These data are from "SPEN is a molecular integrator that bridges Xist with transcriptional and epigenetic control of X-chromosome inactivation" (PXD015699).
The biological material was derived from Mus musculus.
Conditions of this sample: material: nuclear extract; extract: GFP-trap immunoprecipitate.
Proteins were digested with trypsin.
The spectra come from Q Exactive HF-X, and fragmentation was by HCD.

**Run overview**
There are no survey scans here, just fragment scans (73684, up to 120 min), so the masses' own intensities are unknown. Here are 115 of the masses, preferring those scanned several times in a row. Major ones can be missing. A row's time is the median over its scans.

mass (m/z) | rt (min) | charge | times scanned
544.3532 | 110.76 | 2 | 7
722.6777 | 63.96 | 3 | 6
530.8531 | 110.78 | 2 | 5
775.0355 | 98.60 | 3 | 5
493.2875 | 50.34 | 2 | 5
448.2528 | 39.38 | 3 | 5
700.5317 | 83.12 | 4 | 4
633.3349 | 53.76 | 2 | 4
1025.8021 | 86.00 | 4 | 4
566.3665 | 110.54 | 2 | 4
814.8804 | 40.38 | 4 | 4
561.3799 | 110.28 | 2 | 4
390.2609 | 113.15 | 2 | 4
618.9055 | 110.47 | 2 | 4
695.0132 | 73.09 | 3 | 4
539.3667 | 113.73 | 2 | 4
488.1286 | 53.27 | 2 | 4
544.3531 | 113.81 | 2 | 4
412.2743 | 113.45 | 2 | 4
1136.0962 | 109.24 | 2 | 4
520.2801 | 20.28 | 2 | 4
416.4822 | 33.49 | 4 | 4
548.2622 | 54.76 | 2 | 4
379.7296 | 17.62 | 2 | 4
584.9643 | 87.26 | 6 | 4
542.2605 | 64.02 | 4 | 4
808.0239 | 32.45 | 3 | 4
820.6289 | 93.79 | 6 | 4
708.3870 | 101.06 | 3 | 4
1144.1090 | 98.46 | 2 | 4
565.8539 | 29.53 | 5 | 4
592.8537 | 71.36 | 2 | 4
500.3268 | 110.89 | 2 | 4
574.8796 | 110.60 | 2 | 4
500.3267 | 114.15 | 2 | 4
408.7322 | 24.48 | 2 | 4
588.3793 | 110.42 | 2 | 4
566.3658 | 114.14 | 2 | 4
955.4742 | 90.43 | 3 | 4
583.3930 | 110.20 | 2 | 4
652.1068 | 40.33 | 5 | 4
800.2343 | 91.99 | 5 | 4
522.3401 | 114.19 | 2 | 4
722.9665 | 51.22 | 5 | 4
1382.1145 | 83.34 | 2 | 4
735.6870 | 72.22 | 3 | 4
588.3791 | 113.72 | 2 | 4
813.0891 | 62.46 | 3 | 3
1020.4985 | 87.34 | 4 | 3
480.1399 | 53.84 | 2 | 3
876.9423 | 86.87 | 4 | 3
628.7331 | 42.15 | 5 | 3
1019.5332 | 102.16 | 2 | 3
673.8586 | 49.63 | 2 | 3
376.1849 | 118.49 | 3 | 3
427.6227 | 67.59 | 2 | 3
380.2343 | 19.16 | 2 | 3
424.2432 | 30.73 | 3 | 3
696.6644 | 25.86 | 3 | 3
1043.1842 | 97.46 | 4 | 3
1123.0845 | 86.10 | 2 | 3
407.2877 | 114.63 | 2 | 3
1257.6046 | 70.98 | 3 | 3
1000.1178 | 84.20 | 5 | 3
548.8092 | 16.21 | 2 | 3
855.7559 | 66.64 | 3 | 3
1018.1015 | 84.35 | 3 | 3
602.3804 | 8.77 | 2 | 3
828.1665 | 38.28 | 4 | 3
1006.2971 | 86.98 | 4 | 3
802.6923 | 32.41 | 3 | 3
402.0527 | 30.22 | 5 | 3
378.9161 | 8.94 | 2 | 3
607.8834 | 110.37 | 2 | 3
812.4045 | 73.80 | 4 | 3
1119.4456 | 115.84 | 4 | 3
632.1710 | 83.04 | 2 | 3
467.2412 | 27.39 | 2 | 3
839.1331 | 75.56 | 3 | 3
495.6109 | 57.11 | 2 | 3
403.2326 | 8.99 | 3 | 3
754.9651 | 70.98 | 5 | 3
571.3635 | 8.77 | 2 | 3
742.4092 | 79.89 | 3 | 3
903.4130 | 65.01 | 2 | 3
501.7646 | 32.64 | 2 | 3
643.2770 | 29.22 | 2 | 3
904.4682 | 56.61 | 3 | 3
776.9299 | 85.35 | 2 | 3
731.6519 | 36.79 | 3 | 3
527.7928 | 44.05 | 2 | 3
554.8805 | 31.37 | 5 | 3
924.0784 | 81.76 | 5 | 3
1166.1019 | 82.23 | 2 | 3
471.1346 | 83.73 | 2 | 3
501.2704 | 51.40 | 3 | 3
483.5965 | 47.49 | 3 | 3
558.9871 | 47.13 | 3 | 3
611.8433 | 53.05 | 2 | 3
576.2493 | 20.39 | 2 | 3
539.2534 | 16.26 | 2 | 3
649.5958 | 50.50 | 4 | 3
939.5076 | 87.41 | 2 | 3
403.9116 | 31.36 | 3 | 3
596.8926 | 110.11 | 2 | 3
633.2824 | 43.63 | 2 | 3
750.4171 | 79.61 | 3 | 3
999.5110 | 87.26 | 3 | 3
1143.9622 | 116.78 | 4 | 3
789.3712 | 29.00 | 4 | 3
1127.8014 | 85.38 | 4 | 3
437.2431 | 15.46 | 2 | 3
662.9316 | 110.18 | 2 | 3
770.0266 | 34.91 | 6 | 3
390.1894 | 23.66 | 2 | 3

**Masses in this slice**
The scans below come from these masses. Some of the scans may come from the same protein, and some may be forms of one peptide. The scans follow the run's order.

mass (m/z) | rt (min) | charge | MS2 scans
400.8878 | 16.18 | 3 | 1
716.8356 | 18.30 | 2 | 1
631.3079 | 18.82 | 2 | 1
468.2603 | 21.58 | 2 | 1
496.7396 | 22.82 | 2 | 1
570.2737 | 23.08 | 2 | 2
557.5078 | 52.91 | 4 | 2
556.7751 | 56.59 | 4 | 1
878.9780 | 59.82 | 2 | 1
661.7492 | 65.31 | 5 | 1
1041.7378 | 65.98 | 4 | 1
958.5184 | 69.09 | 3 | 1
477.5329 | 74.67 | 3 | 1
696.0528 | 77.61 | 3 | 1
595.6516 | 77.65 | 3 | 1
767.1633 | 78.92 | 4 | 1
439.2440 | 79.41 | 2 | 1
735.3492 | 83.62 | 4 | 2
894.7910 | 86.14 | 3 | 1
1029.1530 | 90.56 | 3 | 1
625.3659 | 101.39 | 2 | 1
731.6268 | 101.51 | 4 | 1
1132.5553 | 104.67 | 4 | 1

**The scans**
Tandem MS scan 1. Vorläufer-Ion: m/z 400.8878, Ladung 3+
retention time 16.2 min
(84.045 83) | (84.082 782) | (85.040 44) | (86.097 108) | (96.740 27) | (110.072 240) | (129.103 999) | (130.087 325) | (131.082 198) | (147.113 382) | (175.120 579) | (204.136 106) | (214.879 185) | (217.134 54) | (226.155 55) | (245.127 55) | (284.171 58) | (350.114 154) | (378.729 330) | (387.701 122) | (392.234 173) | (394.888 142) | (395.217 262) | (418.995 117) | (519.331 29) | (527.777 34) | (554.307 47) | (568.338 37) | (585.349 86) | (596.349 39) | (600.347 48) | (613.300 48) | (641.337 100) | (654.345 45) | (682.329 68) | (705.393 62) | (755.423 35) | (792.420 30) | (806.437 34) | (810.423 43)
Explained peaks: 147.113: y1 | 519.331: y4 | 705.393: y6 | 806.437: y7 | 395.217: b3 | 682.329: b6 | 810.423: b7 | 527.777: b9++ | 129.103: y1-H2O | 130.087: y1-NH3 | 792.420: b7-H2O | 394.888: prec-H2O+++ | 84.045: immonium E-H2O | 84.082: immonium K-NH3 | 110.072: immonium H
Proposed peptides:
1) RTHTGEKPFK (confidence 0.99)

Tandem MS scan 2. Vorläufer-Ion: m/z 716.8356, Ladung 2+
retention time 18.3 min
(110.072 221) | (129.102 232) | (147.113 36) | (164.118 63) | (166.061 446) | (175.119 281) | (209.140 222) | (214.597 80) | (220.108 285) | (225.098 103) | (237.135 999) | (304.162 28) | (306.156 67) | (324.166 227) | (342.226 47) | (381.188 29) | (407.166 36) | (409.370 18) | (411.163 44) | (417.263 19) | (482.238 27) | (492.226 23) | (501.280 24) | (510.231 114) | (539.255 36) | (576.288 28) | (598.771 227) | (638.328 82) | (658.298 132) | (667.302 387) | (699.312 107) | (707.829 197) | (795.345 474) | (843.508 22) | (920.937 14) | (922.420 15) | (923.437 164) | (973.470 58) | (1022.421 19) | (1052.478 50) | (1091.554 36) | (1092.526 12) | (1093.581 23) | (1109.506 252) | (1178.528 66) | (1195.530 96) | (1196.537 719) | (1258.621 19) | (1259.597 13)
Explained peaks: 175.119: y1 | 304.162: y2 | 795.345: y6 | 923.437: y7 | 1052.478: y8 | 1109.506: y9 | 1196.537: y10 | 598.771: y10++ | 667.302: y11++ | 237.135: b2 | 324.166: b3 | 381.188: b4 | 510.231: b5 | 638.328: b6 | 1178.528: y10-H2O | 658.298: y11-H2O++ | 306.156: b3-H2O | 492.226: b5-H2O | 209.140: a2 | 482.238: a5 | 707.829: prec-H2O++ | 225.098: int HS | 411.163: int HSGE | 110.072: immonium H
Proposed peptides:
1) VHSGEKPYQCER (confidence 0.99)

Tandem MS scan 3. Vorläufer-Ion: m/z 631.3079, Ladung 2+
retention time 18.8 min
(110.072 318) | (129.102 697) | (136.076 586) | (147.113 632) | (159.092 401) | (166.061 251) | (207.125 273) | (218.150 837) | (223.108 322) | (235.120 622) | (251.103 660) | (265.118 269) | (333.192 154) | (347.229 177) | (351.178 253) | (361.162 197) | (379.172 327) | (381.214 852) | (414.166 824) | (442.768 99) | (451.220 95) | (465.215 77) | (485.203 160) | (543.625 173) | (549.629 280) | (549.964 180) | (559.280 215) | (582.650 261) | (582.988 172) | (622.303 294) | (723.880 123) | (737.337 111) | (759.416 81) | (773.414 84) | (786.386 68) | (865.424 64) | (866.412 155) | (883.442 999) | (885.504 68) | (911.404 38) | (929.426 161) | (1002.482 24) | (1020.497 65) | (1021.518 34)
Explained peaks: 147.113: y1 | 333.192: y2 | 786.386: y6 | 883.442: y7 | 1020.497: y8 | 559.280: y9++ | 379.172: b4 | 929.426: b9 | 465.215: b9++ | 129.102: y1-H2O | 865.424: y7-H2O | 866.412: y7-NH3 | 1002.482: y8-H2O | 361.162: b4-H2O | 911.404: b9-H2O | 351.178: a4 | 622.303: prec-H2O++ | 737.337: int PTTNHW | 110.072: immonium H | 159.092: immonium W
Proposed peptides:
1) GSPHPTTNHWK (confidence 0.99)

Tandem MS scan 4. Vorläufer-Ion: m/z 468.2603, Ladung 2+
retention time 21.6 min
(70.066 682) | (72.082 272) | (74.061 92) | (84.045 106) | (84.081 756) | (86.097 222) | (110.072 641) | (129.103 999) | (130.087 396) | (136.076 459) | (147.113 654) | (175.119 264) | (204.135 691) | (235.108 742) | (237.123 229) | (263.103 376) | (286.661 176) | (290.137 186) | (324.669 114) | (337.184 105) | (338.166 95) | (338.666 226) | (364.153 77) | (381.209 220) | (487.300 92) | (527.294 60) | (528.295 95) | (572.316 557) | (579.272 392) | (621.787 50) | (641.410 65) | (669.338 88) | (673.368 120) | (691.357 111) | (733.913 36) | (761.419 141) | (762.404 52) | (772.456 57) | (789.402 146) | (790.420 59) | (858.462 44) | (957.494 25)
Explained peaks: 147.113: y1 | 641.410: y5 | 772.456: y6 | 579.272: b4 | 290.137: b4++ | 338.666: b5++ | 789.402: b6 | 129.103: y1-H2O | 130.087: y1-NH3 | 761.419: a6 | 70.066: immonium P | 84.045: immonium Q-NH3 | 84.081: immonium K-NH3 | 86.097: immonium L/I | 136.076: immonium Y
Proposed peptides:
1) YMRQPIK (confidence 0.80)

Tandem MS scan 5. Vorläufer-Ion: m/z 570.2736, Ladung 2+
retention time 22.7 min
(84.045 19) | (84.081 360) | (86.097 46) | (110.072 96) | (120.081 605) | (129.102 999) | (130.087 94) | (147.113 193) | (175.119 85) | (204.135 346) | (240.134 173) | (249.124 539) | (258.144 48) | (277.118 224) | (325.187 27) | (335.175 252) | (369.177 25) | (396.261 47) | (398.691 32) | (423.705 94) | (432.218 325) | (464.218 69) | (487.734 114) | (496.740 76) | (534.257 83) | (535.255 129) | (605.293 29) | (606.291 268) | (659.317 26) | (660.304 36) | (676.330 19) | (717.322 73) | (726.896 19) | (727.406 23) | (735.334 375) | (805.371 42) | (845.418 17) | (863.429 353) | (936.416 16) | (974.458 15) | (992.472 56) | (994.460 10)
Explained peaks: 147.113: y1 | 204.135: y2 | 335.175: y3 | 464.218: y4 | 535.255: y5 | 606.291: y6 | 735.334: y7 | 863.429: y8 | 432.218: y8++ | 992.472: y9 | 496.740: y9++ | 277.118: b2 | 534.257: b4 | 605.293: b5 | 676.330: b6 | 805.371: b7 | 936.416: b8 | 129.102: y1-H2O | 130.087: y1-NH3 | 717.322: y7-H2O | 845.418: y8-H2O | 423.705: y8-NH3++ | 974.458: y9-H2O | 487.734: y9-H2O++ | 249.124: a2 | 240.134: int EK-H2O | 258.144: int EK | 84.045: immonium E-H2O | 84.081: immonium K-NH3 | 120.081: immonium F
Proposed peptides:
1) FEKEAAEMGK (confidence 0.99)

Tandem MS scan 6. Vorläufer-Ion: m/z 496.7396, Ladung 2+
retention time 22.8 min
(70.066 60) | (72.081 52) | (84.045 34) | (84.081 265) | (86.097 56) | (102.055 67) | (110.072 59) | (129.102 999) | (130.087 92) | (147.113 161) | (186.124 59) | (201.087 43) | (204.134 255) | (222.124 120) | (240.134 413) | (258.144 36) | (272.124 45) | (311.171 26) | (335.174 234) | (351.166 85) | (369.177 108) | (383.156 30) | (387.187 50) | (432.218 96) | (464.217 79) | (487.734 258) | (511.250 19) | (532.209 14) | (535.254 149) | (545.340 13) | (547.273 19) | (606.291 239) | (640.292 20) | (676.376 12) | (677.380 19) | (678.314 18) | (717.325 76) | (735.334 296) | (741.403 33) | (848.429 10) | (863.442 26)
Against scan 5, the neutral mass is about 147.07 Da lighter. Recurring here: scan 5's y1, y2, y3, y4, y5, y6, y7 and y8++. Shifted by that mass: that scan's b4 to 387.187 (b3 here).
Explained peaks: 147.113: y1 | 204.134: y2 | 335.174: y3 | 464.217: y4 | 535.254: y5 | 606.291: y6 | 735.334: y7 | 432.218: y8++ | 258.144: b2 | 387.187: b3 | 129.102: y1-H2O | 130.087: y1-NH3 | 186.124: y2-H2O | 717.325: y7-H2O | 240.134: b2-H2O | 369.177: b3-H2O | 511.250: b5-H2O | 640.292: b6-H2O | 102.055: a1 | 487.734: prec-H2O++ | 201.087: int EA | 272.124: int EAA | 84.045: immonium E-H2O | 84.081: immonium K-NH3
Proposed peptides:
1) EKEAAEMGK (confidence 0.99)

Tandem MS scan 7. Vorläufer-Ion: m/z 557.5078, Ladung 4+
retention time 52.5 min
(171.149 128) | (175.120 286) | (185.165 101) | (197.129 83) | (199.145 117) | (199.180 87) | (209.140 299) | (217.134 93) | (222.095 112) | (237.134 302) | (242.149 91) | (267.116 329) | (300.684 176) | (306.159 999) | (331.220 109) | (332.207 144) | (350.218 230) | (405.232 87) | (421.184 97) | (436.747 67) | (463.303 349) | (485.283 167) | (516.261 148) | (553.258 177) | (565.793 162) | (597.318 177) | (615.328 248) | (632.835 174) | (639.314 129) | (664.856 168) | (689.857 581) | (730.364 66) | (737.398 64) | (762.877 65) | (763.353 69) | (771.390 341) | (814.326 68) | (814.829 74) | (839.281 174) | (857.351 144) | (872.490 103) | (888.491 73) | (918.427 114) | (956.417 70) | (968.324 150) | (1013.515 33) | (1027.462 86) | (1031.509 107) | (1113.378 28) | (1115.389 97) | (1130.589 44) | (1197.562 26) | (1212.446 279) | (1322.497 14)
Explained peaks: 175.120: y1 | 839.281: y7 | 968.324: y8 | 1115.389: y9 | 1212.446: y10 | 814.326: y14++ | 237.134: b2 | 350.218: b3 | 463.303: b4 | 300.684: b5++ | 332.207: b3-H2O | 209.140: a2 | 814.829: y14++ M+1
Proposed peptides:
1) HVLIHTGEKPFECD(-h2o)VCDM(ox)R (confidence 0.40)
2) HVLIHTGEKPFECDVCD(-h2o)M(ox)R (confidence 0.40)
These differ only in where the modification sits.

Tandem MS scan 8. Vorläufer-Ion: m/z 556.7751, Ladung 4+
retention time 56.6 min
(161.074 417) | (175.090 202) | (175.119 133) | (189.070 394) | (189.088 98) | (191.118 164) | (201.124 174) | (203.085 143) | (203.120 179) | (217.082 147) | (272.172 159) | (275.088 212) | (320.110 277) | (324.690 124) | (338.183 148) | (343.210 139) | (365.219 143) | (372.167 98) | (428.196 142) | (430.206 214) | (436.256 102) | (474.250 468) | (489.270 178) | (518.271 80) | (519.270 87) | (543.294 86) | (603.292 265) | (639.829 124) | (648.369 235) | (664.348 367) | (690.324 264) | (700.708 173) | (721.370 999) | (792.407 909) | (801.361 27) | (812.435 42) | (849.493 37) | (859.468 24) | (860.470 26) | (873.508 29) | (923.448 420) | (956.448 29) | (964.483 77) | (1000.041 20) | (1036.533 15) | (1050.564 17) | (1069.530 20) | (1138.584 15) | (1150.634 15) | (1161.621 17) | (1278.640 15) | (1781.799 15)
Explained peaks: 175.119: y1 | 272.172: y2 | 343.210: y3 | 474.250: y4 | 603.292: y5 | 690.324: y6 | 201.124: b2 | 338.183: b3 | 812.435: b7 | 1278.640: b11 | 639.829: b11++ | 801.361: y7-NH3
Proposed peptides:
1) VTHLFDVHSLEQQSEMAPR (confidence 0.99)
Probable co-eluting peptide: GMMAGPMAAFK (2+), giving 189.070: b2 | 320.110: b3 | 365.219: y3 | 436.256: y4 | 664.348: y6 | 721.370: y7 | 792.407: y8 | 923.448: y9

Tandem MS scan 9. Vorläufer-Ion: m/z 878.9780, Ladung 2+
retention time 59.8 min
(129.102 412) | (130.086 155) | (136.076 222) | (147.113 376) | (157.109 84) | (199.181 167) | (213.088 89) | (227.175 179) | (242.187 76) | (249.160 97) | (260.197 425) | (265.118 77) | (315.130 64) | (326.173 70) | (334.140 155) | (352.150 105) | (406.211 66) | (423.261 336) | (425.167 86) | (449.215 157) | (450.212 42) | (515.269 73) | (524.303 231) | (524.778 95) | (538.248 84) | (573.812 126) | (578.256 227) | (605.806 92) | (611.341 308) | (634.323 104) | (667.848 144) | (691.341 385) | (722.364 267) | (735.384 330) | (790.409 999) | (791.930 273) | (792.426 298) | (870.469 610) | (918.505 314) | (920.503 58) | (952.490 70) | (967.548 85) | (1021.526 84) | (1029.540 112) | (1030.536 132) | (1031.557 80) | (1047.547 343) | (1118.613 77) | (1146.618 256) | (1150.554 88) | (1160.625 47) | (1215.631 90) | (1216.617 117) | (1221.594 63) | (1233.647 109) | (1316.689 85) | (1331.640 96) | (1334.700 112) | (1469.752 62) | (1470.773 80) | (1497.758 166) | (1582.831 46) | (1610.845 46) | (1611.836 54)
Explained peaks: 147.113: y1 | 260.197: y2 | 423.261: y3 | 524.303: y4 | 611.341: y5 | 967.548: y8 | 449.215: b3 | 578.256: b4 | 691.341: b5 | 790.409: b6 | 918.505: b7 | 1047.547: b8 | 1146.618: b9 | 573.812: b9++ | 1233.647: b10 | 1334.700: b11 | 667.848: b11++ | 1497.758: b12 | 1610.845: b13 | 129.102: y1-H2O | 130.086: y1-NH3 | 242.187: y2-H2O | 1582.831: y13-H2O | 1029.540: b8-H2O | 515.269: b8-H2O++ | 1215.631: b10-H2O | 1216.617: b10-NH3 | 1316.689: b11-H2O | 870.469: prec-NH3++ | 265.118: int TY | 334.140: int STY-H2O | 352.150: int STY | 136.076: immonium Y | 1030.536: b8-H2O M+1 | 1611.836: b13 M+1
Proposed peptides:
1) RYEEIVKEVSTYIK (confidence 0.99)

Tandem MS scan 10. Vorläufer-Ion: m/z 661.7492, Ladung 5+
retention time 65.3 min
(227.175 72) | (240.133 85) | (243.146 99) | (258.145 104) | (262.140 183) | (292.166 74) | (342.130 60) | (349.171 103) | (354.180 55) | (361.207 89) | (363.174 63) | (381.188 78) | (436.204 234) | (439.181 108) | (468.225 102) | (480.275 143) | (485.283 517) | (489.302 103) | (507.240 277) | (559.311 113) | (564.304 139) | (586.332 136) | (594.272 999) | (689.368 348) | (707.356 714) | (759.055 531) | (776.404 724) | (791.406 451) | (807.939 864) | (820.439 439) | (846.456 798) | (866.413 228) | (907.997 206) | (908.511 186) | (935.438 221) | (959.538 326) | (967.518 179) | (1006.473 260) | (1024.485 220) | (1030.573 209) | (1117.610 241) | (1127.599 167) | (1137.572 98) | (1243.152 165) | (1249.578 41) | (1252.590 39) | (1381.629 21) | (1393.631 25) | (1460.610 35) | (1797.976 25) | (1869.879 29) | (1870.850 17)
Explained peaks: 262.140: y2 | 349.171: y3 | 436.204: y4 | 507.240: y5 | 594.272: y6 | 707.356: y7 | 354.180: y7++ | 820.439: y8 | 1030.573: y10 | 967.518: b18++ | 759.055: b21+++ | 791.406: b22+++ | 1243.152: b23++ | 240.133: int GSI-H2O | 258.145: int GSI | 342.130: int PDE | 363.174: int PGHA | 439.181: int PDEP
Proposed peptides:
1) VLYKLPGHAGSINEVAFHPDEPIILSASSDK (confidence 0.90)
Probable co-eluting peptide: VDGHSWALSAIDELKVDK (3+), giving 361.207: y3 | 489.302: y4 | 846.456: y7 | 866.413: b8 | 959.538: y8 | 1024.485: b10 | 1117.610: y10 | 1137.572: b11 | 1252.590: b12 | 1381.629: b13

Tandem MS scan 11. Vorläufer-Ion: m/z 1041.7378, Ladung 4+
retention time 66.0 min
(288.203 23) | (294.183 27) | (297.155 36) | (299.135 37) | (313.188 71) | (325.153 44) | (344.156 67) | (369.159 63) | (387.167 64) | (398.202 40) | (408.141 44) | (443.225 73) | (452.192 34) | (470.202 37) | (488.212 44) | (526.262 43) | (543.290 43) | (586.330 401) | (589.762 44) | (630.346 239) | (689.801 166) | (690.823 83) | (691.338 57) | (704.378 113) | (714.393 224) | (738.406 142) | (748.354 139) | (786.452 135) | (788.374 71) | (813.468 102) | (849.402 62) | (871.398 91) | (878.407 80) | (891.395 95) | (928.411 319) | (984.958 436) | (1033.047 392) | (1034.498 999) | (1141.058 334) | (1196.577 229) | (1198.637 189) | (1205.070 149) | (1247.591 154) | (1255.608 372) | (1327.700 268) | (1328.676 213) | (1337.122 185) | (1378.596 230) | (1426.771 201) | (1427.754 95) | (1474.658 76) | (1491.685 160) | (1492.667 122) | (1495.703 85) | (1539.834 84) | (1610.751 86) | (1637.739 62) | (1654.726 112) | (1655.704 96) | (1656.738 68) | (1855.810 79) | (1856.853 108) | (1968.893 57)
Explained peaks: 630.346: y6 | 786.452: y7 | 1495.703: y13 | 748.354: y13++ | 1610.751: y14 | 871.398: y15++ | 1855.810: y16 | 928.411: y16++ | 1968.893: y17 | 984.958: y17++ | 1034.498: y18++ | 1141.058: y20++ | 1205.070: y21++ | 1255.608: y22++ | 1337.122: y23++ | 387.167: b3 | 488.212: b4 | 1378.596: b12 | 689.801: b12++ | 1491.685: b13 | 1654.726: b14 | 878.407: b15++ | 1196.577: y21-NH3++ | 369.159: b3-H2O | 470.202: b4-H2O | 1474.658: b13-NH3 | 1637.739: b14-NH3 | 313.188: int NVV | 344.156: int TQN | 408.141: int YED | 443.225: int TQNV
Proposed peptides:
1) EAWTNKGPSYEDLYTQNVVINMDDQDDVHRPSLEGK (confidence 0.90)

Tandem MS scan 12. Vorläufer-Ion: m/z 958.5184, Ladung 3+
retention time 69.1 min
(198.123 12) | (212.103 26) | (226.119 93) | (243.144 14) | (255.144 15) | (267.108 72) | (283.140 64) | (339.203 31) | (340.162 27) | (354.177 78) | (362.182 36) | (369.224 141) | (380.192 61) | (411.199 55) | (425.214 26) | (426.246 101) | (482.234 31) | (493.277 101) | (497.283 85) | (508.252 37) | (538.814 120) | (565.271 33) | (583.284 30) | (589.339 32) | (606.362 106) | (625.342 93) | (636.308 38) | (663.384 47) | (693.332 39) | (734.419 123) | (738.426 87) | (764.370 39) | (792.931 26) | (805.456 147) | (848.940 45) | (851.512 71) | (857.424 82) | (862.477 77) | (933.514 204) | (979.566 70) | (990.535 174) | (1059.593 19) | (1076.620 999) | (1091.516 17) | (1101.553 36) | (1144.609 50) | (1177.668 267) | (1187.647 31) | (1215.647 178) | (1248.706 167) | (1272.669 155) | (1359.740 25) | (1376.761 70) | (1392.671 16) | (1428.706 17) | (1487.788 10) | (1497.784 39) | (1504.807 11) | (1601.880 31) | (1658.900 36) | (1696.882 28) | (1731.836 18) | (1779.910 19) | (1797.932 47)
Explained peaks: 369.224: y3 | 426.246: y4 | 497.283: y5 | 625.342: y6 | 738.426: y7 | 851.512: y8 | 979.566: y10 | 1076.620: y11 | 538.814: y11++ | 1177.668: y12 | 589.339: y12++ | 1248.706: y13 | 1376.761: y14 | 1601.880: y16 | 1658.900: y17 | 267.108: b2 | 380.192: b3 | 493.277: b4 | 606.362: b5 | 663.384: b6 | 734.419: b7 | 805.456: b8 | 862.477: b9 | 933.514: b10 | 990.535: b11 | 1144.609: b13 | 1215.647: b14 | 1272.669: b15 | 1497.784: b17 | 1696.882: b19 | 848.940: b19++ | 1797.932: b20 | 255.144: y2-NH3 | 1059.593: y11-NH3 | 1359.740: y14-NH3 | 1487.788: y15-NH3 | 792.931: y16-NH3++ | 362.182: b3-H2O | 1779.910: b20-H2O | 1187.647: a14 | 198.123: int PQ-CO | 212.103: int GPG | 226.119: int PQ | 283.140: int GPQ | 339.203: int PGAL | 354.177: int PQQ | 411.199: int GPQQ | 425.214: int PQQA | 508.252: int PGAGPQ
Proposed peptides:
1) HELLLGAAGAGPGAGPQQATPGALLQAGPPR (confidence 0.99)

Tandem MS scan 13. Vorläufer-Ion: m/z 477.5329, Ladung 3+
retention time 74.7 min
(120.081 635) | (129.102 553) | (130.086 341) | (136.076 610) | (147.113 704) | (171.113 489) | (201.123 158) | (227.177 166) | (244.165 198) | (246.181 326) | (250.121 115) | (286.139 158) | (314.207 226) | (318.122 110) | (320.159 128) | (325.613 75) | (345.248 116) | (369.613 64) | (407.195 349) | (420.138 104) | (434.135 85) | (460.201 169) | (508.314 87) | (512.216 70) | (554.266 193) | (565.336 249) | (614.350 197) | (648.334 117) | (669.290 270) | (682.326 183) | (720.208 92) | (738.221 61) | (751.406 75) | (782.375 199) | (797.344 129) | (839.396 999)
Explained peaks: nothing assigned
Proposed peptides: unknown

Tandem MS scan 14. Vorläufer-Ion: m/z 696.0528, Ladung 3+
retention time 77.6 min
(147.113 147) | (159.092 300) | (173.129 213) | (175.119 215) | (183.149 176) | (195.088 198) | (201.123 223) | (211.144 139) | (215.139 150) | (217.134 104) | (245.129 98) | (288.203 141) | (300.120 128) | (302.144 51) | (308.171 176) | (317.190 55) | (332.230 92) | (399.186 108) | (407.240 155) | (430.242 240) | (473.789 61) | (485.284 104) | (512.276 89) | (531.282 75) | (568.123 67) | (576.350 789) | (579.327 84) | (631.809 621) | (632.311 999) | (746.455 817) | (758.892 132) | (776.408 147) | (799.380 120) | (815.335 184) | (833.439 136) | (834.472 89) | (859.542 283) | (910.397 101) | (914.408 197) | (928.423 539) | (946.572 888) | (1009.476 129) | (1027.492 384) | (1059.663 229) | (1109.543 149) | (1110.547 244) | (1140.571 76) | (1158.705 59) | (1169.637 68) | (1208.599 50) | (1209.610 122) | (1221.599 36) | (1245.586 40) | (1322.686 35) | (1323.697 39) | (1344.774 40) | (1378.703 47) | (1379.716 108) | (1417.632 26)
Explained peaks: nothing assigned
Proposed peptides: unknown

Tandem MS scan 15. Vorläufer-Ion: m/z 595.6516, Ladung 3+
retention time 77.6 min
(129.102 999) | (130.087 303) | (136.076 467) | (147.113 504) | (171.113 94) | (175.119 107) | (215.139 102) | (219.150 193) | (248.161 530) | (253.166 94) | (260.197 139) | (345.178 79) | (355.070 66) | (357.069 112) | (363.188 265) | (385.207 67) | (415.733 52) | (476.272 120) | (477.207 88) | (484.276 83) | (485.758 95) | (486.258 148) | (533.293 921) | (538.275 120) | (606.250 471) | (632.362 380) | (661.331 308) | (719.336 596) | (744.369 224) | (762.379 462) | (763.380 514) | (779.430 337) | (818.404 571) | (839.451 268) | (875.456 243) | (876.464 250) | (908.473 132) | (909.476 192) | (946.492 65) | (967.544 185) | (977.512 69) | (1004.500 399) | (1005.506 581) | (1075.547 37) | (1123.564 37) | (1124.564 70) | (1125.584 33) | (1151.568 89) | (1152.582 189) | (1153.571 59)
Compared with scan 9, the neutral mass is about 27.99 Da heavier. The peaks in common include that scan's y1, y2 and y8. Shifted by that mass: that scan's b3 to 477.207, b4 to 606.250, b5 to 719.336, b6 to 818.404, b7 to 946.492.
Explained peaks: 147.113: y1 | 260.197: y2 | 839.451: y7 | 967.544: y8 | 484.276: y8++ | 477.207: b3 | 606.250: b4 | 719.336: b5 | 818.404: b6 | 946.492: b7 | 1075.547: b8 | 538.275: b8++ | 763.380: b12++ | 129.102: y1-H2O | 130.087: y1-NH3 | 136.076: immonium Y
Proposed peptides:
1) (fo)-RYEEIVKEVSTYIK (confidence 0.80)

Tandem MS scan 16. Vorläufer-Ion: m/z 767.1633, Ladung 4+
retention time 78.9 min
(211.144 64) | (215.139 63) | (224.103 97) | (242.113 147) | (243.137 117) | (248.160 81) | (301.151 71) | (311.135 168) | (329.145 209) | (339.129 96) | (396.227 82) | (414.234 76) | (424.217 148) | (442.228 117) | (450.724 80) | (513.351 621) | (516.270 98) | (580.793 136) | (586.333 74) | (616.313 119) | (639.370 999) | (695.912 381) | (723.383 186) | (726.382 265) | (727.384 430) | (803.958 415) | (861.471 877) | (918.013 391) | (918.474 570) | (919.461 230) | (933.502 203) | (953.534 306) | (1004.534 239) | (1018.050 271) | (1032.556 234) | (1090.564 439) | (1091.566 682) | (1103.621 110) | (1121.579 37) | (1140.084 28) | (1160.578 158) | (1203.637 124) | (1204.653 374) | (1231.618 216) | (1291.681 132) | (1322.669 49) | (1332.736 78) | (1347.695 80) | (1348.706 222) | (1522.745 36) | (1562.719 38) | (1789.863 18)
Explained peaks: 513.351: y4 | 639.370: y11++ | 695.912: y12++ | 803.958: y14++ | 861.471: y15++ | 918.013: y16++ | 953.534: y17++ | 1018.050: y18++ | 301.151: b3 | 516.270: b11++ | 1160.578: b12 | 580.793: b12++ | 1231.618: b13 | 616.313: b13++ | 450.724: b10-H2O++ | 211.144: int LP | 215.139: int TL
Proposed peptides:
1) KDGSASGTTLLEALDCILPPTRPTDKPLR (confidence 0.90)
Probable co-eluting peptide: SPGSISYLPSFFTK (2+), giving 242.113: b3 | 248.160: y2 | 329.145: b4 | 442.228: b5 | 726.382: y6

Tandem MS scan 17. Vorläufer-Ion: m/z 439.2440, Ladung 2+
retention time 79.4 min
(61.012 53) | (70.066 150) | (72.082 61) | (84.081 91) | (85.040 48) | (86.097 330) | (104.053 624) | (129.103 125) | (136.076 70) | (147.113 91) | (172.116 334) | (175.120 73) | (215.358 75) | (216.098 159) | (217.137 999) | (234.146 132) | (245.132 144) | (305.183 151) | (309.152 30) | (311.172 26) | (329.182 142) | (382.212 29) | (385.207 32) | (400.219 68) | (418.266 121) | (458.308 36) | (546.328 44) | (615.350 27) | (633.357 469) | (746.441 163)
Explained peaks: 147.113: y1 | 234.146: y2 | 305.183: y3 | 418.266: y4 | 546.328: y5 | 633.357: y6 | 746.441: y7 | 245.132: b2 | 129.103: y1-H2O | 615.350: y6-H2O | 217.137: a2 | 216.098: int SQ | 311.172: int LSQ-H2O | 329.182: int LSQ | 400.219: int SQIA | 84.081: immonium K-NH3 | 86.097: immonium L/I | 104.053: immonium M
Proposed peptides:
1) MLSQIASK (confidence 0.99)

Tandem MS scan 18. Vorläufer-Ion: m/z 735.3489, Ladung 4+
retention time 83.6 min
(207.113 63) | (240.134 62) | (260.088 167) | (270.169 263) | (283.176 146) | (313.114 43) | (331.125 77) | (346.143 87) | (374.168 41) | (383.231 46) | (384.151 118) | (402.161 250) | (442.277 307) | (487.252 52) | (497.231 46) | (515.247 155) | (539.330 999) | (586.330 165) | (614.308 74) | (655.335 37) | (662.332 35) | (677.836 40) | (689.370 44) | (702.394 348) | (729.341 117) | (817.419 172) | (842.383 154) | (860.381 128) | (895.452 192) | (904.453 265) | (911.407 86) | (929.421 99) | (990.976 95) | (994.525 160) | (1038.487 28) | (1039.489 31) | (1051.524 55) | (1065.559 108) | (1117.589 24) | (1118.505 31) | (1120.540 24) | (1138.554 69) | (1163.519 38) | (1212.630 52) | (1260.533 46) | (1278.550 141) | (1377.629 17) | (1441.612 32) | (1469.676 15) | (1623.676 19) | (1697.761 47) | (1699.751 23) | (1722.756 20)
Explained peaks: 442.277: y4 | 539.330: y5 | 270.169: y5++ | 702.394: y6 | 817.419: y7 | 904.453: y8 | 1051.524: y9 | 1138.554: y10 | 1469.676: y13 | 1697.761: y15 | 260.088: b3 | 331.125: b4 | 402.161: b5 | 515.247: b6 | 729.341: b8 | 860.381: b9 | 1120.540: y10-H2O | 313.114: b4-H2O | 384.151: b5-H2O | 497.231: b6-H2O | 1038.487: b11-H2O | 374.168: a5 | 487.252: a6 | 283.176: int PGK | 346.143: int VDM | 1039.489: b11-H2O M+1
Proposed peptides:
1) SGDAAIVDMVPGKPMCVESFSDYPPLGR (confidence 0.99)
Probable co-eluting peptide: GSIFAVFDSIQSAK (2+), giving 895.452: y8 | 994.525: y9 | 1065.559: y10 | 1212.630: y11

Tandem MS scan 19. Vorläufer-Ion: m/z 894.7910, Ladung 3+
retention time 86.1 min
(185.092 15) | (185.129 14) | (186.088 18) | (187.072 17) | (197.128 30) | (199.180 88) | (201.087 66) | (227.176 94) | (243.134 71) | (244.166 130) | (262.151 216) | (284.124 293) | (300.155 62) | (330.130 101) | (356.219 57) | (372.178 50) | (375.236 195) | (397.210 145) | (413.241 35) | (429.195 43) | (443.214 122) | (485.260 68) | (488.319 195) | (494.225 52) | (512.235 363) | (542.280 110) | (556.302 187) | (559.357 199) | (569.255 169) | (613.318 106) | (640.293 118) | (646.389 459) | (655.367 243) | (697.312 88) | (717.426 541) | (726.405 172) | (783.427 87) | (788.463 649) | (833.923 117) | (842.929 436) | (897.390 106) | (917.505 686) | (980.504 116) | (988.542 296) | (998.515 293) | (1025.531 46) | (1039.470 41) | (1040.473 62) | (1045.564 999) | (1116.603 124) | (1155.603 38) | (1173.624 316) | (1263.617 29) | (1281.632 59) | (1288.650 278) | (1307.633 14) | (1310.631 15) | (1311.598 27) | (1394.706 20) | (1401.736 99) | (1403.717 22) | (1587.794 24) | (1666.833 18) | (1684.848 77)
Explained peaks: 262.151: y2 | 375.236: y3 | 488.319: y4 | 559.357: y5 | 646.389: y6 | 717.426: y7 | 788.463: y8 | 917.505: y9 | 988.542: y10 | 1045.564: y11 | 1116.603: y12 | 1173.624: y13 | 1288.650: y14 | 1401.736: y15 | 1587.794: y17 | 1684.848: y18 | 842.929: y18++ | 227.176: b2 | 356.219: b3 | 485.260: b4 | 556.302: b5 | 655.367: b6 | 726.405: b7 | 783.427: b8 | 998.515: b11 | 1281.632: b14 | 1394.706: b15 | 1155.603: y13-H2O | 1666.833: y18-H2O | 833.923: y18-H2O++ | 980.504: b11-H2O | 1263.617: b14-H2O | 199.180: a2 | 185.129: int AL | 186.088: int GAG | 187.072: int GE | 201.087: int EA | 243.134: int LE | 284.124: int PGE | 300.155: int EAV | 330.130: int EEA | 372.178: int LEE | 397.210: int PGEL | 429.195: int EEAV | 443.214: int LEEA | 512.235: int PGELD | 569.255: int PGELDG
Proposed peptides:
1) LLEEAVAGSGAPGELDGAGAEAASALLSR (confidence 0.99)

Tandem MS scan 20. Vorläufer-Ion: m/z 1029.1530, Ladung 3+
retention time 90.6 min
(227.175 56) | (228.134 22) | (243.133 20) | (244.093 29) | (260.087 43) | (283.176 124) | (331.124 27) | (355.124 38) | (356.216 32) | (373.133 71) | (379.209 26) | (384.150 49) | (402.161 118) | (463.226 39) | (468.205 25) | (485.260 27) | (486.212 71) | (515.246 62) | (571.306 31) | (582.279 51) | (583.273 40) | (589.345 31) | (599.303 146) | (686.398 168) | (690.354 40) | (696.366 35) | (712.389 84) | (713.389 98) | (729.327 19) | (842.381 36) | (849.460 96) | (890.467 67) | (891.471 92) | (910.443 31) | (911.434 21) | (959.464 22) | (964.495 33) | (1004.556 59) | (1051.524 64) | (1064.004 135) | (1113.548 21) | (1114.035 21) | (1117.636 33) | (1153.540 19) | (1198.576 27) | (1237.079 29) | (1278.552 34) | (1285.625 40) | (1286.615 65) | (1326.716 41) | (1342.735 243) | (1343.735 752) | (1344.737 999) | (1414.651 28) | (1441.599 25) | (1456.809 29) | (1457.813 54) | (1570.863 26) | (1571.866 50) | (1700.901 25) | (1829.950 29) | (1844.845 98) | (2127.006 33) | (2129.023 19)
Relative to scan 18, this peptide measures about 147.07 Da heavier. The peaks in common include that scan's b3, b4, b5 and b6. Moved by the same mass: scan 18's y4 to 589.345 (y5 here), y5 to 686.398 (y6 here), y6 to 849.460 (y7 here), y7 to 964.495 (y8 here), y8 to 1051.524 (y9 here).
Explained peaks: 379.209: y3 | 589.345: y5 | 686.398: y6 | 849.460: y7 | 964.495: y8 | 1051.524: y9 | 1198.576: y10 | 1285.625: y11 | 1414.651: y12 | 1844.845: y16 | 2127.006: y19 | 1064.004: y19++ | 1113.548: y20++ | 260.087: b3 | 331.124: b4 | 402.161: b5 | 515.246: b6 | 384.150: b5-H2O | 842.381: b9-H2O | 244.093: int GDA | 283.176: int PGK
Proposed peptides:
1) SGDAAIVDMVPGKPMCVESFSDYPPLGRF (confidence 0.99)

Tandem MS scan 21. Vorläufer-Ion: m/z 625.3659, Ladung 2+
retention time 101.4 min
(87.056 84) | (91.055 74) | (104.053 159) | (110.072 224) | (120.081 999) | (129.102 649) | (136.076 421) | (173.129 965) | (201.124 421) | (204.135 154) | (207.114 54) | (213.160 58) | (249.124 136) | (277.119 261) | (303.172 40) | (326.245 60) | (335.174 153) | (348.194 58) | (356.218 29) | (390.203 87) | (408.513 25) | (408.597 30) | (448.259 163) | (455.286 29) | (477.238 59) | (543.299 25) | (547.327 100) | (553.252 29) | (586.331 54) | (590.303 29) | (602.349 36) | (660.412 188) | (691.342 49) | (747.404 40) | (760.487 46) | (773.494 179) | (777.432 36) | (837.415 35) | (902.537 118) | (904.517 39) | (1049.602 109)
Explained peaks: 204.135: y2 | 335.174: y3 | 448.259: y4 | 547.327: y5 | 660.412: y6 | 773.494: y7 | 902.537: y8 | 1049.602: y9 | 201.124: b2 | 348.194: b3 | 477.238: b4 | 129.102: y1-H2O | 173.129: a2 | 213.160: int LV | 249.124: int FE-CO | 277.119: int FE | 326.245: int ILV | 356.218: int EIL | 390.203: int LFE | 455.286: int EILV | 104.053: immonium M | 120.081: immonium F
Proposed peptides:
1) SLFEILVLMGK (confidence 0.99)

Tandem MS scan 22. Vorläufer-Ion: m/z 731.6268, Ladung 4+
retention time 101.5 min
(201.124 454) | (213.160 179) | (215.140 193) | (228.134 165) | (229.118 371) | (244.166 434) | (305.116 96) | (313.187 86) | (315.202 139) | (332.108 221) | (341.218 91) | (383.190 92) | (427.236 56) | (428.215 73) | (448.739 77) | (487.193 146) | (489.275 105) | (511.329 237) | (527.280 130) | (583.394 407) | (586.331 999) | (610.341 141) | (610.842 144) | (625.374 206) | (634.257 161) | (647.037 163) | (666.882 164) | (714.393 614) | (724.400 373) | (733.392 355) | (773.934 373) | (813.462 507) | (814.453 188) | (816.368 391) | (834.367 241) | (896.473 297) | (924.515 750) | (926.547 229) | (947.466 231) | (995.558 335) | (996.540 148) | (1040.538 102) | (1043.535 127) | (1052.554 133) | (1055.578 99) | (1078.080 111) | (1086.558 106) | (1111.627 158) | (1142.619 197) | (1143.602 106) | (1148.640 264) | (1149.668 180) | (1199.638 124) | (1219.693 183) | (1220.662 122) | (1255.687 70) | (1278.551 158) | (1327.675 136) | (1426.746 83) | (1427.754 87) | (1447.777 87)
Explained peaks: 583.394: y5 | 1148.640: y10 | 1219.693: y11 | 610.341: y11++ | 666.882: y12++ | 1447.777: y13 | 724.400: y13++ | 773.934: y14++ | 487.193: b4 | 634.257: b5 | 834.367: b7 | 947.466: b8 | 1278.551: b11 | 814.453: y15-H2O++ | 816.368: b7-H2O | 332.108: int TDD | 610.842: y11++ M+1
Proposed peptides:
1) DSHFFSIITDDVVDIAGEEHLPVLVR (confidence 0.90)

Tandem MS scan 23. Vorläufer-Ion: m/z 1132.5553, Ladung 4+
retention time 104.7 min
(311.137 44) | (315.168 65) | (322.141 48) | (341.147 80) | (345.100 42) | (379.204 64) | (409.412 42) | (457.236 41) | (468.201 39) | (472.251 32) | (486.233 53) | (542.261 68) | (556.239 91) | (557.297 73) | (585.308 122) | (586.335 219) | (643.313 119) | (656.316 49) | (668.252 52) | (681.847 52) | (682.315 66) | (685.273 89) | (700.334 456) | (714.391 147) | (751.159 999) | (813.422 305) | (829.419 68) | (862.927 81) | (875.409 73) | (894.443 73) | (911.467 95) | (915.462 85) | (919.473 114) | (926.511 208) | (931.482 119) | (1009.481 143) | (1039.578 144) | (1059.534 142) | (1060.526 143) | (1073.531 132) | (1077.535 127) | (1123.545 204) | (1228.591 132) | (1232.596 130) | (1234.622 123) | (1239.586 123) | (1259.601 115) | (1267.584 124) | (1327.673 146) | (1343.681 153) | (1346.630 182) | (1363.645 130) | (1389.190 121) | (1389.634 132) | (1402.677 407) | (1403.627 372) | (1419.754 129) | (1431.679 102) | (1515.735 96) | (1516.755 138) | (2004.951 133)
Explained peaks: 379.204: y3 | 542.261: y4 | 643.313: y5 | 700.334: y6 | 813.422: y7 | 926.511: y8 | 1039.578: y9 | 486.233: b4 | 585.308: b5 | 1060.526: b9 | 1402.677: b25++ | 1515.735: b27++ | 682.315: y6-H2O | 322.141: int GTY | 341.147: int PEN | 556.239: int PENSQ
Proposed peptides:
1) LWDAVKAFEDLETDDFTTATGHINLPENSQELLLGTYMTK (confidence 0.90)

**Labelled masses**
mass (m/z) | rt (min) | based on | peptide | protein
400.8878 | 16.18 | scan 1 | RTHTGEKPFK | Zic3 (or a close relative)
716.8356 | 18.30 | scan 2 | VHSGEKPYQCER | Znf740
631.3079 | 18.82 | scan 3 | GSPHPTTNHWK | Usp30
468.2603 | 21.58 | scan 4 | YMRQPIK (uncertain) | Zic3 (or a close relative), if the peptide is right
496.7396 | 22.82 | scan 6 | EKEAAEMGK | Eef1a1 (or a close relative)
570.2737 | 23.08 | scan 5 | FEKEAAEMGK | Eef1a1 (or a close relative)
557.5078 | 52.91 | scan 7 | HVLIHTGEKPFECD(-h2o)VCDM(ox)R (site uncertain) | Znf740
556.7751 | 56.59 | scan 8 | VTHLFDVHSLEQQSEMAPR | Usp30
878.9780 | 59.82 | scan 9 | RYEEIVKEVSTYIK | Eef1a1
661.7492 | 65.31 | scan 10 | VLYKLPGHAGSINEVAFHPDEPIILSASSDK | Snrnp40
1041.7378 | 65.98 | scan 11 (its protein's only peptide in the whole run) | EAWTNKGPSYEDLYTQNVVINMDDQDDVHRPSLEGK | Gtf2e1 (rests on one peptide)
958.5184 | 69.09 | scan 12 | HELLLGAAGAGPGAGPQQATPGALLQAGPPR | Snrnp40
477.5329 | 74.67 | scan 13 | unassigned | -
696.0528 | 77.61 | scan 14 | unassigned | -
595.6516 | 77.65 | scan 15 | (fo)-RYEEIVKEVSTYIK (uncertain) | Eef1a1, if the peptide is right
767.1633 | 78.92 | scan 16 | KDGSASGTTLLEALDCILPPTRPTDKPLR | Eef1a1
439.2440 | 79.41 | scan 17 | MLSQIASK | Znf740
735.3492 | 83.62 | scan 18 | SGDAAIVDMVPGKPMCVESFSDYPPLGR | Eef1a1
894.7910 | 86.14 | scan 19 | LLEEAVAGSGAPGELDGAGAEAASALLSR | Taf5
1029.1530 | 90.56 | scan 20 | SGDAAIVDMVPGKPMCVESFSDYPPLGRF | Eef1a1
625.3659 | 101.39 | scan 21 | SLFEILVLMGK | Thap12
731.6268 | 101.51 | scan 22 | DSHFFSIITDDVVDIAGEEHLPVLVR | Thap12
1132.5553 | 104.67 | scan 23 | LWDAVKAFEDLETDDFTTATGHINLPENSQELLLGTYMTK | Taf5

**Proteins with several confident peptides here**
- Scans 2, 7 and 17: 3 peptides of Zinc finger protein 740 (Znf740, Q6NZQ6). These scans cover residues 2-9, 106-124 and 137-148 of its 180 residues.
- Scans 3 and 8: 2 peptides of Ubiquitin carboxyl-terminal hydrolase 30 (Usp30, Q3UN04). These scans cover residues 183-201 and 209-219 of its 517 residues.
- Scans 5, 6, 9, 16, 18 and 20: 6 peptides of Elongation factor 1-alpha 1 (Eef1a1, P10126). These scans cover residues 42-51, 166-179, 219-247 and 396-424 of its 462 residues. 2 of the peptides could also come from a close relative. Scan 15 may belong here too.
- Scans 10 and 12: 2 peptides of U5 small nuclear ribonucleoprotein 40 kDa protein (Snrnp40, Q6PE01). These scans cover residues 22-52 and 320-350 of its 358 residues.
- Scans 19 and 23: 2 peptides of Transcription initiation factor TFIID subunit 5 (Taf5, Q8C092). These scans cover residues 123-151 and 738-777 of its 801 residues.
- Scans 21 and 22: 2 peptides of 52 kDa repressor of the inhibitor of the protein kinase (Thap12, Q9CUX1). These scans cover residues 164-174 and 252-277 of its 758 residues.